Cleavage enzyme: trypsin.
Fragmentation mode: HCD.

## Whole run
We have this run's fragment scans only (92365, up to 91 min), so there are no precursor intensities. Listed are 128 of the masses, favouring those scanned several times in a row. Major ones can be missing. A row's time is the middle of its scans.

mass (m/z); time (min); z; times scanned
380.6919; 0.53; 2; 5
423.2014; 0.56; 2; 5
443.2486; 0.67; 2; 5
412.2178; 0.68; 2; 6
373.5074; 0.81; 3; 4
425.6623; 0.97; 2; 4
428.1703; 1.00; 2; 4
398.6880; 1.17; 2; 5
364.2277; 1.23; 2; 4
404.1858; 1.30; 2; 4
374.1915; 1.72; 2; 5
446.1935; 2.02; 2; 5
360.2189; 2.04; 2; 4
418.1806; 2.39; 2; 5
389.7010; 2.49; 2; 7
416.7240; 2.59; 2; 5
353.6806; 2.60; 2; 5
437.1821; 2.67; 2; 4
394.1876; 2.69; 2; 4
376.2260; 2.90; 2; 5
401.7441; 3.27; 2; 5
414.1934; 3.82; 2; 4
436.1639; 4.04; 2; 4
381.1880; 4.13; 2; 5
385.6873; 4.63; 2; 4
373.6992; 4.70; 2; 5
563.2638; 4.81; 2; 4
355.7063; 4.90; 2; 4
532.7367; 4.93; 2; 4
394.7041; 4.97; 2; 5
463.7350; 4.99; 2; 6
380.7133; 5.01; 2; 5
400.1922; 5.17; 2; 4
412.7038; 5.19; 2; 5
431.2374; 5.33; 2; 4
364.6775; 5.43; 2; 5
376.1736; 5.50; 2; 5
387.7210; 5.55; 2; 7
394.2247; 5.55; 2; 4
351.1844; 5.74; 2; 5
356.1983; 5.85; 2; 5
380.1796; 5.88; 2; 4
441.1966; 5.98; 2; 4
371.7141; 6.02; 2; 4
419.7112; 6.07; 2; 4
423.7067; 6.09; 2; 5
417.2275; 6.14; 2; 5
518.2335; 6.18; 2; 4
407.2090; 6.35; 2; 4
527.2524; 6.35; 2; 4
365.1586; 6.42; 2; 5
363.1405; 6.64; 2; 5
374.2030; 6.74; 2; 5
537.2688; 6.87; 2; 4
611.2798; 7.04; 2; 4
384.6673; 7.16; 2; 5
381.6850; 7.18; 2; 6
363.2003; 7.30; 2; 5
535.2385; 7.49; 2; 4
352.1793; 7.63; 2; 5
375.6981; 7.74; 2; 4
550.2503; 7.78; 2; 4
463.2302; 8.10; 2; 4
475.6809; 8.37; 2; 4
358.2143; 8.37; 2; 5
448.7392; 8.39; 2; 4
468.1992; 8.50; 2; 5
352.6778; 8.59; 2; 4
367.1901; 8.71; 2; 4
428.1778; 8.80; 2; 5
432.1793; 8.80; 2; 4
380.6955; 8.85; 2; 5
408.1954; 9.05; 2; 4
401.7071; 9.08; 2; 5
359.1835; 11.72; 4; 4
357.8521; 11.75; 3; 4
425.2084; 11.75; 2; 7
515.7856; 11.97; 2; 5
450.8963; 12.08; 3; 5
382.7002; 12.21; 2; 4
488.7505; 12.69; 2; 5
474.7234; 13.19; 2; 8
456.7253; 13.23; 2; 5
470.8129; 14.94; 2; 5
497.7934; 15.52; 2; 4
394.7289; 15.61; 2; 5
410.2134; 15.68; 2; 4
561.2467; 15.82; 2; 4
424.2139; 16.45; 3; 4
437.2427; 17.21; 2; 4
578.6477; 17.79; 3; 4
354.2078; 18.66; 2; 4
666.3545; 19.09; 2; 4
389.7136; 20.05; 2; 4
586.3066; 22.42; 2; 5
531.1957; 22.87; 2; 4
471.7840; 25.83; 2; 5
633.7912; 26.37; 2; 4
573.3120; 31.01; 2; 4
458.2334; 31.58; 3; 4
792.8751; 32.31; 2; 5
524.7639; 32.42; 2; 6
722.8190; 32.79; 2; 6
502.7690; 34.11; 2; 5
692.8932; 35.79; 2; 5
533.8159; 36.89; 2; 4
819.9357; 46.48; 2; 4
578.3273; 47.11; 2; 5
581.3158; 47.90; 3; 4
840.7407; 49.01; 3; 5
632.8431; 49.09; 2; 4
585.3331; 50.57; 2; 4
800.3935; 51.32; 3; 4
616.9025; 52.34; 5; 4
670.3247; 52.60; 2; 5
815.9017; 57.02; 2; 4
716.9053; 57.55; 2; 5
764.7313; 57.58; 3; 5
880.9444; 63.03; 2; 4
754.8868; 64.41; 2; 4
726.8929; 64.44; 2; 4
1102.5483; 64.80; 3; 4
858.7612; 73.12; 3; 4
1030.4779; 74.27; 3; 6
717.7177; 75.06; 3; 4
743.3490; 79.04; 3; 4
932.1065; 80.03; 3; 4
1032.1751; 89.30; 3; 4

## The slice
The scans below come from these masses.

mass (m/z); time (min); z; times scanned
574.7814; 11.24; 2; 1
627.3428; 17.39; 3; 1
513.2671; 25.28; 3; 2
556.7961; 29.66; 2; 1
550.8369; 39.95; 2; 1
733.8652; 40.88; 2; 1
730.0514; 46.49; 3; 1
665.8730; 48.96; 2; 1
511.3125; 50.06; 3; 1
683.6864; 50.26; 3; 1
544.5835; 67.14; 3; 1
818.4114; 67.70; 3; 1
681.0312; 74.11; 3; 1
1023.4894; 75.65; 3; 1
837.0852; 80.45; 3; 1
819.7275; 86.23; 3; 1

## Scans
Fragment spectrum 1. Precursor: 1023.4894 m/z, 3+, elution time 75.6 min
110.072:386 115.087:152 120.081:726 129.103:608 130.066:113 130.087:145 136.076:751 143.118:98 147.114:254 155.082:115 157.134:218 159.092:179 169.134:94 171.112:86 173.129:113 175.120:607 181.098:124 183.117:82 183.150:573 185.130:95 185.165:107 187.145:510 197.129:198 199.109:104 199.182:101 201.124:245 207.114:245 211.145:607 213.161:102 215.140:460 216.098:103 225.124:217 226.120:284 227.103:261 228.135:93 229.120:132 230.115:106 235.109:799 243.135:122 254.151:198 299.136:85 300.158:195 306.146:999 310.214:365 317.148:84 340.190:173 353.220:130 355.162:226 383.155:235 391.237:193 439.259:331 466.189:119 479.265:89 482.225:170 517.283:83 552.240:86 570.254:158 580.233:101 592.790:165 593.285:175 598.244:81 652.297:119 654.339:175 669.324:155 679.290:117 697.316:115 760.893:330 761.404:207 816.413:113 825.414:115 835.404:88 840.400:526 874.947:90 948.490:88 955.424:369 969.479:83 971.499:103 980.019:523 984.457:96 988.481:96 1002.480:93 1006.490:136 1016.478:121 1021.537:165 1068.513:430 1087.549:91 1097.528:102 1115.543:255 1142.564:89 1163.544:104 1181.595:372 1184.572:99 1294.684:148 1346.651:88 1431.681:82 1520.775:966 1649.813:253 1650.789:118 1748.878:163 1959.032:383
Labelled peaks: 110.07: Imm-H, 129.10: y1-18, 130.07: y2-17^2, 130.09: y1-17, 136.08: Imm-Y, 147.11: y1, 187.15: a2, 197.13: b2-18, 215.14: b2, 593.29: y5, 835.40: y7, 948.49: y8, 1068.51: y9-17, 1142.56: y10, 1431.68: y13
First choice: TISSQ(+0.98)IVHM(+15.99)LSYEESTTGHLLEDTTEK at M+2
P(correct): 0.55
Alternative assignments: TISSQIVHM(+15.99)LSYEESTTGHLLEDTTEK at M+3 [0.10]; another sequence or form [0.35]
Either deamidation, or the instrument picked a heavier isotope.

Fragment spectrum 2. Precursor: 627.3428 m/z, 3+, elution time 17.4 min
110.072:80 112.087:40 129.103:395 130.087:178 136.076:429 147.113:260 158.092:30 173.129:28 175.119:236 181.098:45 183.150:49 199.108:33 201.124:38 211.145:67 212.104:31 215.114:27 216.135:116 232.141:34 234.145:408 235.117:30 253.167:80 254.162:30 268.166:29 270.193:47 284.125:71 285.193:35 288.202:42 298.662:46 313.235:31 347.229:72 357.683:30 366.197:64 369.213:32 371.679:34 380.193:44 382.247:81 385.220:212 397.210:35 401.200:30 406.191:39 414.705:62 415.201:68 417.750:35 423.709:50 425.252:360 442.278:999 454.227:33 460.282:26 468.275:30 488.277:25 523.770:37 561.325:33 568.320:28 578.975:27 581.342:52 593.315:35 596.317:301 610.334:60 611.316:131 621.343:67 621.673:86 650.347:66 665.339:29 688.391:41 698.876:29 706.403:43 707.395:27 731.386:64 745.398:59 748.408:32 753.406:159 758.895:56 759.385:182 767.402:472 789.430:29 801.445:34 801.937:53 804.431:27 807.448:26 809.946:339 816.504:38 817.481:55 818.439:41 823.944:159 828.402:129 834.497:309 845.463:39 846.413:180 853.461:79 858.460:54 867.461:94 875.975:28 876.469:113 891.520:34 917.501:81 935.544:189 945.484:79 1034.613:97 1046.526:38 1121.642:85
Labelled peaks: 110.07: Imm-H, 112.09: Imm-R-17, 129.10: y1-18, 130.09: y1-17, 136.08: Imm-Y, 147.11: y1, 173.13: internal VT-28, 181.10: internal TP-18, 199.11: internal TP, 201.12: internal VT, 212.10: internal PN, 216.14: y2-18, 234.15: y2, 235.12: internal PH, 253.17: b2-17, 254.16: internal PR, 270.19: b2, 298.66: b5^2, 347.23: y3, 371.68: b6-17^2, 380.19: b6^2, 385.22: b3, 414.71: b7-18^2, 415.20: b7-17^2, 417.75: y7^2, 423.71: b7^2, 468.28: y8^2, 488.28: internal PRPH, 523.77: b9^2, 561.33: y10^2, 568.32: a5, 581.34: y5, 596.32: b5, 621.34: parent-18^3, 621.67: parent-17^3, 650.35: b11^2, 688.39: internal PRPHIS, 698.88: b12^2, 731.39: a6, 748.41: y13^2, 758.90: b13-17^2, 759.39: b6, 767.40: b13^2, 823.94: b14^2, 828.40: b7-18, 834.50: y7, 846.41: b7, 858.46: b15-18^2, 867.46: b15^2, 935.54: y8, 945.48: b8, 1034.61: y9, 1046.53: b9, 1121.64: y10
First choice: IRDPNYSVTPRPHISK
P(correct): 0.99

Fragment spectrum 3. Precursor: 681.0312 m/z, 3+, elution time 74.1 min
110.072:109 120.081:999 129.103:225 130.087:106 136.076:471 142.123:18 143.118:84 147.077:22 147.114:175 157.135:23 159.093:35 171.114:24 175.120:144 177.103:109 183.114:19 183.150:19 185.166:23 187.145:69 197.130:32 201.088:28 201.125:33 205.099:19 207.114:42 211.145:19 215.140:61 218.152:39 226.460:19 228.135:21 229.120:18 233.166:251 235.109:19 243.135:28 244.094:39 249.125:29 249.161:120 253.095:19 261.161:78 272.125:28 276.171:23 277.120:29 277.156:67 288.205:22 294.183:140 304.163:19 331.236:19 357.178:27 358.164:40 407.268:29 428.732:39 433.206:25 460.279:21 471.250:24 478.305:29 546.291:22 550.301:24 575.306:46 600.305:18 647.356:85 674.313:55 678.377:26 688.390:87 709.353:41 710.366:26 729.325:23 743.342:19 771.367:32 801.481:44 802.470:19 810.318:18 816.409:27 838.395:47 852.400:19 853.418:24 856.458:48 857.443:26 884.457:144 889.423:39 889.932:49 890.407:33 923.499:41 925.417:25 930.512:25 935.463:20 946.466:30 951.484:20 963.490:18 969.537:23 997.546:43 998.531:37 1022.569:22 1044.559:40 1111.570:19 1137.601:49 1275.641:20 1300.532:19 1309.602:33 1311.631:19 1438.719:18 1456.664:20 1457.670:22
Labelled peaks: 129.10: y1-18, 130.09: y1-17, 147.08: a2, 147.11: y1, 201.13: y2-17, 218.15: y2, 331.24: y3, 460.28: y4, 575.31: y5, 674.31: b6, 688.39: y6, 771.37: b7, 801.48: y7, 856.46: a8, 884.46: b8, 930.51: y8, 969.54: a9, 997.55: b9, 1044.56: y9, 1111.57: b10
First choice: SSIDRDPLLNELLDEIAK
P(correct): 0.99

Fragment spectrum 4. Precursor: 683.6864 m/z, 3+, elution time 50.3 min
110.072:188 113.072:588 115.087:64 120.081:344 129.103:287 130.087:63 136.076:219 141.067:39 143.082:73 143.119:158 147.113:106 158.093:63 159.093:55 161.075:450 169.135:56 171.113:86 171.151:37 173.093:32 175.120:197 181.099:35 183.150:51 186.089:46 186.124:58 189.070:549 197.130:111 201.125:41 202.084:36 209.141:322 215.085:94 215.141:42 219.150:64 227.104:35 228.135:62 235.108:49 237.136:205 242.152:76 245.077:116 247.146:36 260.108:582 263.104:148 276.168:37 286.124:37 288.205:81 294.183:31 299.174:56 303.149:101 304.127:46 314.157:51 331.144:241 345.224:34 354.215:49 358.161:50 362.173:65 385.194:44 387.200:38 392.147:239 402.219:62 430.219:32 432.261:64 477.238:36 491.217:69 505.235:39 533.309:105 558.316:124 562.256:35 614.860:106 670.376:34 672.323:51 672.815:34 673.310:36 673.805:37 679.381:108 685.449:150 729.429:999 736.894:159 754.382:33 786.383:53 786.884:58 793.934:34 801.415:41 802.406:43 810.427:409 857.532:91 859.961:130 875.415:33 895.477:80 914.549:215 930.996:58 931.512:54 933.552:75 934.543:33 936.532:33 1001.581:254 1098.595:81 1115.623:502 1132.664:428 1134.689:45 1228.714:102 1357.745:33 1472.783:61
Labelled peaks: 115.09: internal AA-28, 120.08: Imm-F, 143.08: internal AA, 143.12: internal AV-28, 158.09: y1-17, 161.08: a2, 169.14: internal PV-28, 171.11: internal AV, 175.12: y1, 186.12: internal GK, 189.07: b2, 197.13: internal PV, 201.13: internal VT, 202.08: internal NS, 219.15: internal VF-28, 228.14: internal IN, 235.11: internal FD-28, 242.15: internal AAV, 245.08: internal DE, 247.15: internal VF, 260.11: b3, 263.10: internal FD, 288.21: y2, 303.15: a4, 331.14: b4, 345.22: y3, 358.16: internal DEI, 362.17: internal VFD, 387.20: internal NSGK, 392.15: internal FDE, 402.22: a5, 430.22: b5, 432.26: y4, 491.22: internal VFDE, 505.24: internal FDEI, 533.31: y5, 558.32: y11^2, 614.86: y12^2, 670.38: y13-18^2, 679.38: y13^2, 729.43: y7, 736.89: y14^2, 801.42: y15-18^2, 810.43: y15^2, 857.53: y8, 859.96: y16^2, 895.48: y17^2, 914.55: y9, 931.00: y18^2, 1001.58: y10, 1098.60: y11-17, 1115.62: y11, 1228.71: y12, 1357.75: y13, 1472.78: y14
First choice: GMAAVFDEINSGKPVTSGLR
P(correct): 0.99

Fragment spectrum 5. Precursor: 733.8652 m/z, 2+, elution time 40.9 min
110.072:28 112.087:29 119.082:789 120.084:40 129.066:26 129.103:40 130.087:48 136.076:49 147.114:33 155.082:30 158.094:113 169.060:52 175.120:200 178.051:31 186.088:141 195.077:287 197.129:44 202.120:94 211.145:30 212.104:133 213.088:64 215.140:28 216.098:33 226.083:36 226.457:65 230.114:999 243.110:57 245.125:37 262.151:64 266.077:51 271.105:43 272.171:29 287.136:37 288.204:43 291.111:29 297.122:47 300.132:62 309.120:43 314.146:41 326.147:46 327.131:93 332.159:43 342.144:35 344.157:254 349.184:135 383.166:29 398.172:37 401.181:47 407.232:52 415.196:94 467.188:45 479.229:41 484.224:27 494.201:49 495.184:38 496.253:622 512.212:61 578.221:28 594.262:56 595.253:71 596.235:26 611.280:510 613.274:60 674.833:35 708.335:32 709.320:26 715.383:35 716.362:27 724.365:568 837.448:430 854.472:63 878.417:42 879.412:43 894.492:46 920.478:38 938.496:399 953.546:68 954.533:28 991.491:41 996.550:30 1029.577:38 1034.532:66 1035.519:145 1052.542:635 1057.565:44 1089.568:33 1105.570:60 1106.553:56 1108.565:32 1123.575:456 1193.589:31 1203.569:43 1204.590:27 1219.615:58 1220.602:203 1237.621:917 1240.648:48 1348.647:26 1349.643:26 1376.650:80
Labelled peaks: none made
First choice: none found

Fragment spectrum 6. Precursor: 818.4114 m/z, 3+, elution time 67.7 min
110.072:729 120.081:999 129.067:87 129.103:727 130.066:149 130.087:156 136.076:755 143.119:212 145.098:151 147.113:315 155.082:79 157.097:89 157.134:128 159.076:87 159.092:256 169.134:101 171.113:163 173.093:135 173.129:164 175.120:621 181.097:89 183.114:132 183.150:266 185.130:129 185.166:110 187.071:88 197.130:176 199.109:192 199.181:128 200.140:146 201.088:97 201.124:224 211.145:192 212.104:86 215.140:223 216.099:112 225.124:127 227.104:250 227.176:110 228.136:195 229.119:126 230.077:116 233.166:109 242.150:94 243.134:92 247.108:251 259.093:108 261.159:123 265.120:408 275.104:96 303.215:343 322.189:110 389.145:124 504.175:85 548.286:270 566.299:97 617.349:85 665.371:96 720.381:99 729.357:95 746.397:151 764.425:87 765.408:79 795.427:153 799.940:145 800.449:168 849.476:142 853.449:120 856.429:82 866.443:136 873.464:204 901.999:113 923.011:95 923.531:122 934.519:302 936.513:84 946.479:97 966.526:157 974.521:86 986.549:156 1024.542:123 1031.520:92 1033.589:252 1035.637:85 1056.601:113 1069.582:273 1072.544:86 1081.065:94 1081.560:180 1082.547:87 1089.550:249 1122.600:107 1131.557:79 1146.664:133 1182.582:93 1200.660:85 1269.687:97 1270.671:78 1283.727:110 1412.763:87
Labelled peaks: 110.07: Imm-H, 120.08: Imm-F, 136.08: Imm-Y, 175.12: y1, 265.12: a2, 275.10: b2-18, 303.22: y2, 389.15: b3-18, 504.18: b4-18, 746.40: y6-18, 799.94: y14^2, 800.45: y14^2 13C, 849.48: y15^2, 923.01: y16^2, 934.52: y8, 966.53: y17^2, 1033.59: y9, 1072.54: y19-17^2, 1081.07: y19^2, 1081.56: y19^2 13C, 1131.56: b20-17^2, 1146.66: y10, 1283.73: y11, 1412.76: y12
First choice: EYNDSFVSVEHLVLGFAQDKR
P(correct): 0.99

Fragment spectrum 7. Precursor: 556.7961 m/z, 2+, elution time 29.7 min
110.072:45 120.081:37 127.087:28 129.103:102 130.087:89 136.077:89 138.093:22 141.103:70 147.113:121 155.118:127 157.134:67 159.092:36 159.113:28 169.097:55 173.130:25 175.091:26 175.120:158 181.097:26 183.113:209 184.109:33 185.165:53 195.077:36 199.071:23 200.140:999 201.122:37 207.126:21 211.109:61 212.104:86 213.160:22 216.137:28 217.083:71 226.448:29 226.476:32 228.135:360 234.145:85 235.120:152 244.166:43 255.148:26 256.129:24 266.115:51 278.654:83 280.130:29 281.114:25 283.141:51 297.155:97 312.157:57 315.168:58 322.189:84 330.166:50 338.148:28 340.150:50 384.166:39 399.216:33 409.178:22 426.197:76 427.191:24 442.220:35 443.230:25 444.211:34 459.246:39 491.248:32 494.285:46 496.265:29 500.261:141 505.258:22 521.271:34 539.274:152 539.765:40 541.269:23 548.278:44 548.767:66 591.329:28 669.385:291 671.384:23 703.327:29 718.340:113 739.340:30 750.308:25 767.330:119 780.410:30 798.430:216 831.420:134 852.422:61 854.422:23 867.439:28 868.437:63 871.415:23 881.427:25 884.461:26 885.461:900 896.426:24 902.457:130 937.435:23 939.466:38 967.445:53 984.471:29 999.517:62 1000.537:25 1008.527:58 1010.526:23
Labelled peaks: 110.07: Imm-H, 120.08: Imm-F, 173.13: internal LS-28, 175.12: y1, 183.11: internal LS-18, 199.07: internal SE-18, 200.14: a2, 201.12: internal LS, 207.13: internal PH-28, 211.11: b2-17, 217.08: internal SE, 228.14: b2, 235.12: internal PH, 278.65: y4^2, 297.16: b3-18, 312.16: internal LSE-18, 315.17: b3, 322.19: y2, 330.17: internal LSE, 426.20: b4-18, 442.22: y3-17, 443.23: y7^2, 444.21: b4, 459.25: y3, 669.39: y5, 798.43: y6, 868.44: y7-17, 885.46: y7
First choice: NLSEIPHFR
P(correct): 0.99

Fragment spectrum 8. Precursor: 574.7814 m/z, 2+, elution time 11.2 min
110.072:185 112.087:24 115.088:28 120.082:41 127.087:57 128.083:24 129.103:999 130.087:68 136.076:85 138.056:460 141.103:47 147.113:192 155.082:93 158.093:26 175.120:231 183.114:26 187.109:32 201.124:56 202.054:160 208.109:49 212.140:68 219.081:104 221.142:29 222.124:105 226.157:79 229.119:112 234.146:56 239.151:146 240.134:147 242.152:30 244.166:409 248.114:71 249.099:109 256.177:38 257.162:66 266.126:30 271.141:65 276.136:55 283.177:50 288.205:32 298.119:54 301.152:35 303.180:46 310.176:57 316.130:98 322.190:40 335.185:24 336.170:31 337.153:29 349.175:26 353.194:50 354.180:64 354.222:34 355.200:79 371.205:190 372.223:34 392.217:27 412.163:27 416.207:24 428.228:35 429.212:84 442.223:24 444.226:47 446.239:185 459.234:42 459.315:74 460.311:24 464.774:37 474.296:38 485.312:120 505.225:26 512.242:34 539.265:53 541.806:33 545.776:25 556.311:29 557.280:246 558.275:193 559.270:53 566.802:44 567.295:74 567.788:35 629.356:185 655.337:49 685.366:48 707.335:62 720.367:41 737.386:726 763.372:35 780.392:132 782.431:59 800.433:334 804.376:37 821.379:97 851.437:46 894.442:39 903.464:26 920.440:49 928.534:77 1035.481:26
Labelled peaks: 129.10: y1-18, 130.09: y1-17, 147.11: y1, 201.12: a2, 229.12: b2, 234.15: y2, 310.18: b3-18, 392.22: y4, 512.24: b5-17, 707.34: y7, 821.38: y8, 920.44: y9, 1035.48: y10
First choice: LDVNSNNSASK
P(correct): 0.90

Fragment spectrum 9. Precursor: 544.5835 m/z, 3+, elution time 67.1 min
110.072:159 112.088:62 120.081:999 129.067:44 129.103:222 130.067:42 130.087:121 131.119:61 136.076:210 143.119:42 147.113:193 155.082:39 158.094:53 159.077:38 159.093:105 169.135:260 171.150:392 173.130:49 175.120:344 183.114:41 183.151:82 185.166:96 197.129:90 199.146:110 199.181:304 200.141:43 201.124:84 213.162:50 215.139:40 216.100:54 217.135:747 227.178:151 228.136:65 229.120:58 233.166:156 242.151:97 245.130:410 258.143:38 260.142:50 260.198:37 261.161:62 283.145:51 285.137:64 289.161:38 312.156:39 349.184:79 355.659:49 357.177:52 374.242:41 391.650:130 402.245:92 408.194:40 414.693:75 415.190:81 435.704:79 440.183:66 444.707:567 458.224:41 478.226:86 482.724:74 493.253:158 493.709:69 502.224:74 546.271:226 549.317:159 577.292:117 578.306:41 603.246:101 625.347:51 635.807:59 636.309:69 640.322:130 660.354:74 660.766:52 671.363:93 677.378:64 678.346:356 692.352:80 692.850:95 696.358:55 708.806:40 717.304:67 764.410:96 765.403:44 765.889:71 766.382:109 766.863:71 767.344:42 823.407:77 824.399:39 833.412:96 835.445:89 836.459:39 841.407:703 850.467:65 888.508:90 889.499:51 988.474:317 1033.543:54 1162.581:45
Labelled peaks: 112.09: Imm-R-17, 120.08: Imm-F, 158.09: y1-17, 171.15: a2, 175.12: y1, 199.15: b2, 312.16: y6-17^2, 493.25: y5, 493.71: y9-17^2, 502.22: y9^2, 603.25: y11^2, 640.32: y6, 660.77: y12^2, 717.30: y13^2, 850.47: y8
First choice: VVLDSDDPLFGGFGR and a calcium ion in place of two protons (+37.947 Da), position not fixed by the fragments
P(correct): 0.75
Alternative assignments: another sequence or form [0.25]

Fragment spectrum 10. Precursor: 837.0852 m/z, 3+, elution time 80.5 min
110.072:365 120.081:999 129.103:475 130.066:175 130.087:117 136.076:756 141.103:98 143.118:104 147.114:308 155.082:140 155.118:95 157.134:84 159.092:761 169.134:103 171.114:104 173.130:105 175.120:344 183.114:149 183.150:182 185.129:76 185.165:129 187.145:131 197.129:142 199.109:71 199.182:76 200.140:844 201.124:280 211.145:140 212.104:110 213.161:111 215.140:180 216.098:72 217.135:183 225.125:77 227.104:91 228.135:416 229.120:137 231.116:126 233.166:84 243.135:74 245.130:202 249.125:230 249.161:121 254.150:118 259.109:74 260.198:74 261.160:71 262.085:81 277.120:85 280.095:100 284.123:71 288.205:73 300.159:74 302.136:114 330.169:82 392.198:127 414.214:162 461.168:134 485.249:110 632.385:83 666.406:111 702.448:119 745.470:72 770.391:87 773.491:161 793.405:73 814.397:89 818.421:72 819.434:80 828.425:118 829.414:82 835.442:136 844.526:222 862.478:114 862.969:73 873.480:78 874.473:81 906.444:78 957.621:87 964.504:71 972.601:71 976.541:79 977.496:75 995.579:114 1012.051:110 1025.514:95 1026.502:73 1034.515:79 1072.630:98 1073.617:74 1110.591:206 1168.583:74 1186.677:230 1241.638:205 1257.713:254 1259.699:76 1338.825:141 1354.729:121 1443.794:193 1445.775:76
Labelled peaks: 110.07: Imm-H, 120.08: Imm-F, 136.08: Imm-Y, 175.12: y1, 249.13: a2, 259.11: b2-18, 277.12: b2, 284.12: internal SDV-18, 288.21: y2, 302.14: internal SDV, 330.17: internal TDL, 461.17: b4-18, 666.41: y5, 819.43: y14-18^2, 828.43: y14^2, 995.58: y8, 1026.50: b9, 1110.59: y9, 1241.64: y10, 1354.73: y11
First choice: EFSDVYIATELMDTDLHQIIR
P(correct): 0.90

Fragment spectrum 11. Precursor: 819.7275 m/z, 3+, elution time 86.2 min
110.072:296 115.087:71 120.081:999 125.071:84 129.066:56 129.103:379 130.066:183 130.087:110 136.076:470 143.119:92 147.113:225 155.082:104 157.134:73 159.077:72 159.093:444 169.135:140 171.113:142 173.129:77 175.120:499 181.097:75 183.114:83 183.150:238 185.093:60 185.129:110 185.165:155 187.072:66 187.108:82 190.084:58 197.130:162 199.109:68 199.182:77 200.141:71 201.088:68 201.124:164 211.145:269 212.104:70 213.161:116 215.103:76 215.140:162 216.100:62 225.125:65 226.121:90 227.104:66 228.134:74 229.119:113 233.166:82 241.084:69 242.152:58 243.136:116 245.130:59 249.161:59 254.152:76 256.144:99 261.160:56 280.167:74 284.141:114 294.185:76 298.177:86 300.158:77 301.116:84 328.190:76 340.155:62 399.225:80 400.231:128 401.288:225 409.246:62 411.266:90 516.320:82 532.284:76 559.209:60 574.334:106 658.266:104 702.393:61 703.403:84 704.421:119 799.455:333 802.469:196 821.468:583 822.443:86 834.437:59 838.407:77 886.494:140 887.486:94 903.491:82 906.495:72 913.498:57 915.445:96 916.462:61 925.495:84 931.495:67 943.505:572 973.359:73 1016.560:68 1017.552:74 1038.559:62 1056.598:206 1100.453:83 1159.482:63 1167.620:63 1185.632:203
Labelled peaks: 159.09: Imm-W, 175.12: y1, 300.16: internal EVA, 301.12: b3, 400.23: y6^2, 516.32: y4, 559.21: b5, 658.27: b6, 702.39: y5, 799.46: y6, 886.49: y7, 925.50: y8-18, 943.51: y8, 973.36: b9, 1038.56: y9-18, 1056.60: y9, 1159.48: b10, 1167.62: y10-18, 1185.63: y10
First choice: DGQEEVAEDWLELGSPWEIVR
P(correct): 0.99

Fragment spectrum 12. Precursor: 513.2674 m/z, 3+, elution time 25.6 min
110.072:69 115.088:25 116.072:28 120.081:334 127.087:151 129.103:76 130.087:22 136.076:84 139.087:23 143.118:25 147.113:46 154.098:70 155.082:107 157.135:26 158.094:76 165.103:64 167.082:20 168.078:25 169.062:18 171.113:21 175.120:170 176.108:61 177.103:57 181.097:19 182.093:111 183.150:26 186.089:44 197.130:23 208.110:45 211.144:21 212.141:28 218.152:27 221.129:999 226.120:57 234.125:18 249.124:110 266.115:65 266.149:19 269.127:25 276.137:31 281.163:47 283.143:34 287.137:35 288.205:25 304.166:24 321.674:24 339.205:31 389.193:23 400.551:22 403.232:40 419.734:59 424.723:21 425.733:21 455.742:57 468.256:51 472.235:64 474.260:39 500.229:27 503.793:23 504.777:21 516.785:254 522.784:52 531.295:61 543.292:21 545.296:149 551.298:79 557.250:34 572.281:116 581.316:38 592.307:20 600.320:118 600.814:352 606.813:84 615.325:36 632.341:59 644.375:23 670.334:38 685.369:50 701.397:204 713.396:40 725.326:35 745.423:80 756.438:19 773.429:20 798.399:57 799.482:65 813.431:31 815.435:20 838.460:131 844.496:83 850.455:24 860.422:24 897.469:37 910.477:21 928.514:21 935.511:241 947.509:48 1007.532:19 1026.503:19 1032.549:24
Labelled peaks: 110.07: Imm-H, 120.08: Imm-F, 158.09: y1-17, 175.12: y1, 221.13: a2, 249.12: b2, 266.15: y4^2, 283.14: internal QGP, 287.14: y2-17, 304.17: y2, 389.19: internal GPPH, 403.23: y3, 455.74: y7^2, 531.30: y4, 644.38: y5, 910.48: y7, 1007.53: y8
First choice: TFQGPPHEIQVER
P(correct): 0.90

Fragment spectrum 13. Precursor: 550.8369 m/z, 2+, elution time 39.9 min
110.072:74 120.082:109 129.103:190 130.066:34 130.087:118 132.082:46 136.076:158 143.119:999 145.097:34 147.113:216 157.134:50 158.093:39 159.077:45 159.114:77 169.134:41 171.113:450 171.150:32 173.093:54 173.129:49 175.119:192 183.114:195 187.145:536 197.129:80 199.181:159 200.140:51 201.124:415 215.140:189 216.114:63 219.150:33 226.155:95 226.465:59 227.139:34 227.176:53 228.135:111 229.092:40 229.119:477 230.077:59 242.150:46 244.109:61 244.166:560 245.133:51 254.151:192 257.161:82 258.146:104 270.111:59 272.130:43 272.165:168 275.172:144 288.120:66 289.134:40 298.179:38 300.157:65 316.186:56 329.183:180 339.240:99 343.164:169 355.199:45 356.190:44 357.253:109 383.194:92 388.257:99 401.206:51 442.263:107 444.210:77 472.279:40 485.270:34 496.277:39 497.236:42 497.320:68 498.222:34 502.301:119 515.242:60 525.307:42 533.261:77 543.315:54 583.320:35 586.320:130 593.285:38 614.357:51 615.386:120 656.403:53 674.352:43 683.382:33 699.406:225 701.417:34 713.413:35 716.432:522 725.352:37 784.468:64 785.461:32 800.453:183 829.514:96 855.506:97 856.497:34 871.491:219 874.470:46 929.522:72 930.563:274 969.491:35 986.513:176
Labelled peaks: 129.10: y1-18, 130.09: y1-17, 143.12: a2, 147.11: y1, 171.11: b2, 244.17: a3, 254.15: b3-18, 257.16: y2-18, 258.15: y2-17, 272.17: b3, 275.17: y2, 298.18: internal TIT-18, 316.19: internal TIT, 329.18: internal TLN, 388.26: y3, 485.27: y4-17, 502.30: y4, 615.39: y5, 699.41: y6-17, 713.41: b7, 716.43: y6, 829.51: y7, 930.56: y8
First choice: AVTITLNIQK
P(correct): 0.99

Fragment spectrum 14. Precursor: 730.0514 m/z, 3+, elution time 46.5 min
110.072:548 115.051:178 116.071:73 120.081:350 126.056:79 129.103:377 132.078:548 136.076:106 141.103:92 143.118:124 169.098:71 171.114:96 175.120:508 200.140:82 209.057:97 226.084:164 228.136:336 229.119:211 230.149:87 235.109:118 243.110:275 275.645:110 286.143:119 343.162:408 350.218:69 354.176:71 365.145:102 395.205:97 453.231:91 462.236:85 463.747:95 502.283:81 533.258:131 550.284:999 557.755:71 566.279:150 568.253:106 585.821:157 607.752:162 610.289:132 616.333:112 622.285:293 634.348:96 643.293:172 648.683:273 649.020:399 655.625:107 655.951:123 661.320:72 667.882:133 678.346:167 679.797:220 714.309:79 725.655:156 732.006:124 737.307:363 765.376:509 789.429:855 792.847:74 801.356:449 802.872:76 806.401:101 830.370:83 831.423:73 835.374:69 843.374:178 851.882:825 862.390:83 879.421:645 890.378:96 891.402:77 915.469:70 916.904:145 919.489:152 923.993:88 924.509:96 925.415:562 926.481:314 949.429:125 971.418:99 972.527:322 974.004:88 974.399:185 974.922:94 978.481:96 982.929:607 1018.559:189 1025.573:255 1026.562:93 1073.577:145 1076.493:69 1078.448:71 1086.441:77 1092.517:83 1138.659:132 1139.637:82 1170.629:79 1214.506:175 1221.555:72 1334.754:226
Labelled peaks: 110.07: Imm-H, 120.08: Imm-F, 175.12: y1, 226.08: b2-17, 243.11: b2, 350.22: internal IVH, 463.75: y8^2, 610.29: internal PPAETN, 616.33: y17^3, 648.68: y18^3, 649.02: y18^3 13C, 667.88: y12^2, 789.43: y7, 831.42: y15-17^2, 835.37: b8-17, 915.47: y17-17^2, 923.99: y17^2, 926.48: y8, 949.43: b9, 972.53: y18^2, 1025.57: y9, 1138.66: y10, 1334.75: y12
First choice: NQPPAETNPVIVHPLEFAGR at M+2
P(correct): 0.90

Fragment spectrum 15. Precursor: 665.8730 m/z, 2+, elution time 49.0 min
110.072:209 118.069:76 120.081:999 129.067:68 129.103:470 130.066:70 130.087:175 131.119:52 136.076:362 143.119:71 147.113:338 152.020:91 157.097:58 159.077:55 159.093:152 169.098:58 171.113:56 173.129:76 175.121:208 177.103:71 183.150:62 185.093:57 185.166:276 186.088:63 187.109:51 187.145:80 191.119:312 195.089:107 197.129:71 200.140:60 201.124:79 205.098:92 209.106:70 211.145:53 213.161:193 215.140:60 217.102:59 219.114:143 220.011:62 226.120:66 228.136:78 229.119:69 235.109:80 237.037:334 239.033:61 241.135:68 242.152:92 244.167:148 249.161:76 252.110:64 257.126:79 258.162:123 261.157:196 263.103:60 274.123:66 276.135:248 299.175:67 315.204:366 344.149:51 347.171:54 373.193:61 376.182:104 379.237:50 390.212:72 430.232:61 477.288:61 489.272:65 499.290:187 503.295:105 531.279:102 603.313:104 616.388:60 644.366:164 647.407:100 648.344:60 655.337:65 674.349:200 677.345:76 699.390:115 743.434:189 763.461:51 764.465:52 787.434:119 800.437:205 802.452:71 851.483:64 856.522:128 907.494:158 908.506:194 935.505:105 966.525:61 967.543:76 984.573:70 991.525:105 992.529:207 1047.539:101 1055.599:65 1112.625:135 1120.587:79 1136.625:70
Labelled peaks: 120.08: Imm-F, 129.10: y1-18, 130.09: y1-17, 147.11: y1, 191.12: a2, 200.14: y2-18, 201.12: y2-17, 219.11: b2, 257.13: internal GAQ, 276.14: b3, 315.20: y3, 347.17: b4, 430.23: y4, 531.28: y5, 644.37: y6, 743.43: y7, 856.52: y8, 967.54: y9-17, 984.57: y9, 1112.63: y11
First choice: AFGAQLVLTDPAK
P(correct): 0.99

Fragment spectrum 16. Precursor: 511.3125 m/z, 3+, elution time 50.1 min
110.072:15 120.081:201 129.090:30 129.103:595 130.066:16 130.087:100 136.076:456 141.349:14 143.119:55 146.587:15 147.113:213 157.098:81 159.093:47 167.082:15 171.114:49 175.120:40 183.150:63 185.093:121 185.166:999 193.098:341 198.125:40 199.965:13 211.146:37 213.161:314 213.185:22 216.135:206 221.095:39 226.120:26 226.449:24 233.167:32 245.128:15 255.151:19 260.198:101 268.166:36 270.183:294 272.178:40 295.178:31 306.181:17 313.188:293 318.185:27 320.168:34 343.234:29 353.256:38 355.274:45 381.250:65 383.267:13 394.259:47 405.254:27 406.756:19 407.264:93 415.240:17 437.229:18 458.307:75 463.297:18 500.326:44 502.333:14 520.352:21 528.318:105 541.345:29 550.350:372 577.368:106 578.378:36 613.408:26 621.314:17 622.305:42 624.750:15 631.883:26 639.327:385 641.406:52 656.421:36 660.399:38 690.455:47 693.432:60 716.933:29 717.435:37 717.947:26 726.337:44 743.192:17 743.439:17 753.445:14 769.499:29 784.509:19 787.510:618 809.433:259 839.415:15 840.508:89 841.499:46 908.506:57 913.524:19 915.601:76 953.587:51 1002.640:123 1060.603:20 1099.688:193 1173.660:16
Labelled peaks: 120.08: Imm-F, 129.10: y1-18, 130.09: y1-17, 136.08: Imm-Y, 143.12: internal LG-28, 147.11: y1, 157.10: internal PS-28, 167.08: internal PS-18, 171.11: internal LG, 183.15: internal PI-28, 185.09: internal PS, 185.17: a2, 193.10: internal GY-28, 198.13: internal SK-18, 211.15: internal PI, 213.16: b2, 216.14: internal SK, 221.10: internal GY, 260.20: y2, 268.17: internal PIG, 270.18: b3, 295.18: internal PSK-18, 313.19: internal PSK, 318.19: internal GLF, 381.25: internal PIGL, 394.26: y7^2, 407.26: y3, 415.24: b4-18, 458.31: y8^2, 520.35: y4, 528.32: internal PIGLF, 541.35: y10-18^2, 550.35: y10^2, 577.37: y5, 631.88: y11^2, 641.41: internal PIGLFI, 660.40: y12^2, 690.46: y6, 716.93: y13^2, 717.44: y13^2 13C, 787.51: y7, 915.60: y8, 1002.64: y9, 1099.69: y10
First choice: VLGYPSKPIGLFIK
P(correct): 0.99

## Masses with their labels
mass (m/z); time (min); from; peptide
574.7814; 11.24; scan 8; LDVNSNNSASK
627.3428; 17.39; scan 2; IRDPNYSVTPRPHISK
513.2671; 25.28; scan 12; TFQGPPHEIQVER
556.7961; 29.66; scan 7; NLSEIPHFR
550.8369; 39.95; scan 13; AVTITLNIQK
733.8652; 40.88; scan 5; no label
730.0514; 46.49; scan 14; NQPPAETNPVIVHPLEFAGR at M+2
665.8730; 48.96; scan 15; AFGAQLVLTDPAK
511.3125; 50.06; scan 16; VLGYPSKPIGLFIK
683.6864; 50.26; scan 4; GMAAVFDEINSGKPVTSGLR
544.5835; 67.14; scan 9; VVLDSDDPLFGGFGR, carrying a calcium ion in place of two protons (+37.947 Da) at an undetermined site (uncertain)
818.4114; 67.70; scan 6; EYNDSFVSVEHLVLGFAQDKR
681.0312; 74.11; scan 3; SSIDRDPLLNELLDEIAK
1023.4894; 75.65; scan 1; TISSQ(+0.98)IVHM(+15.99)LSYEESTTGHLLEDTTEK at M+2 (uncertain)
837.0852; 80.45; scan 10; EFSDVYIATELMDTDLHQIIR
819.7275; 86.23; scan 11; DGQEEVAEDWLELGSPWEIVR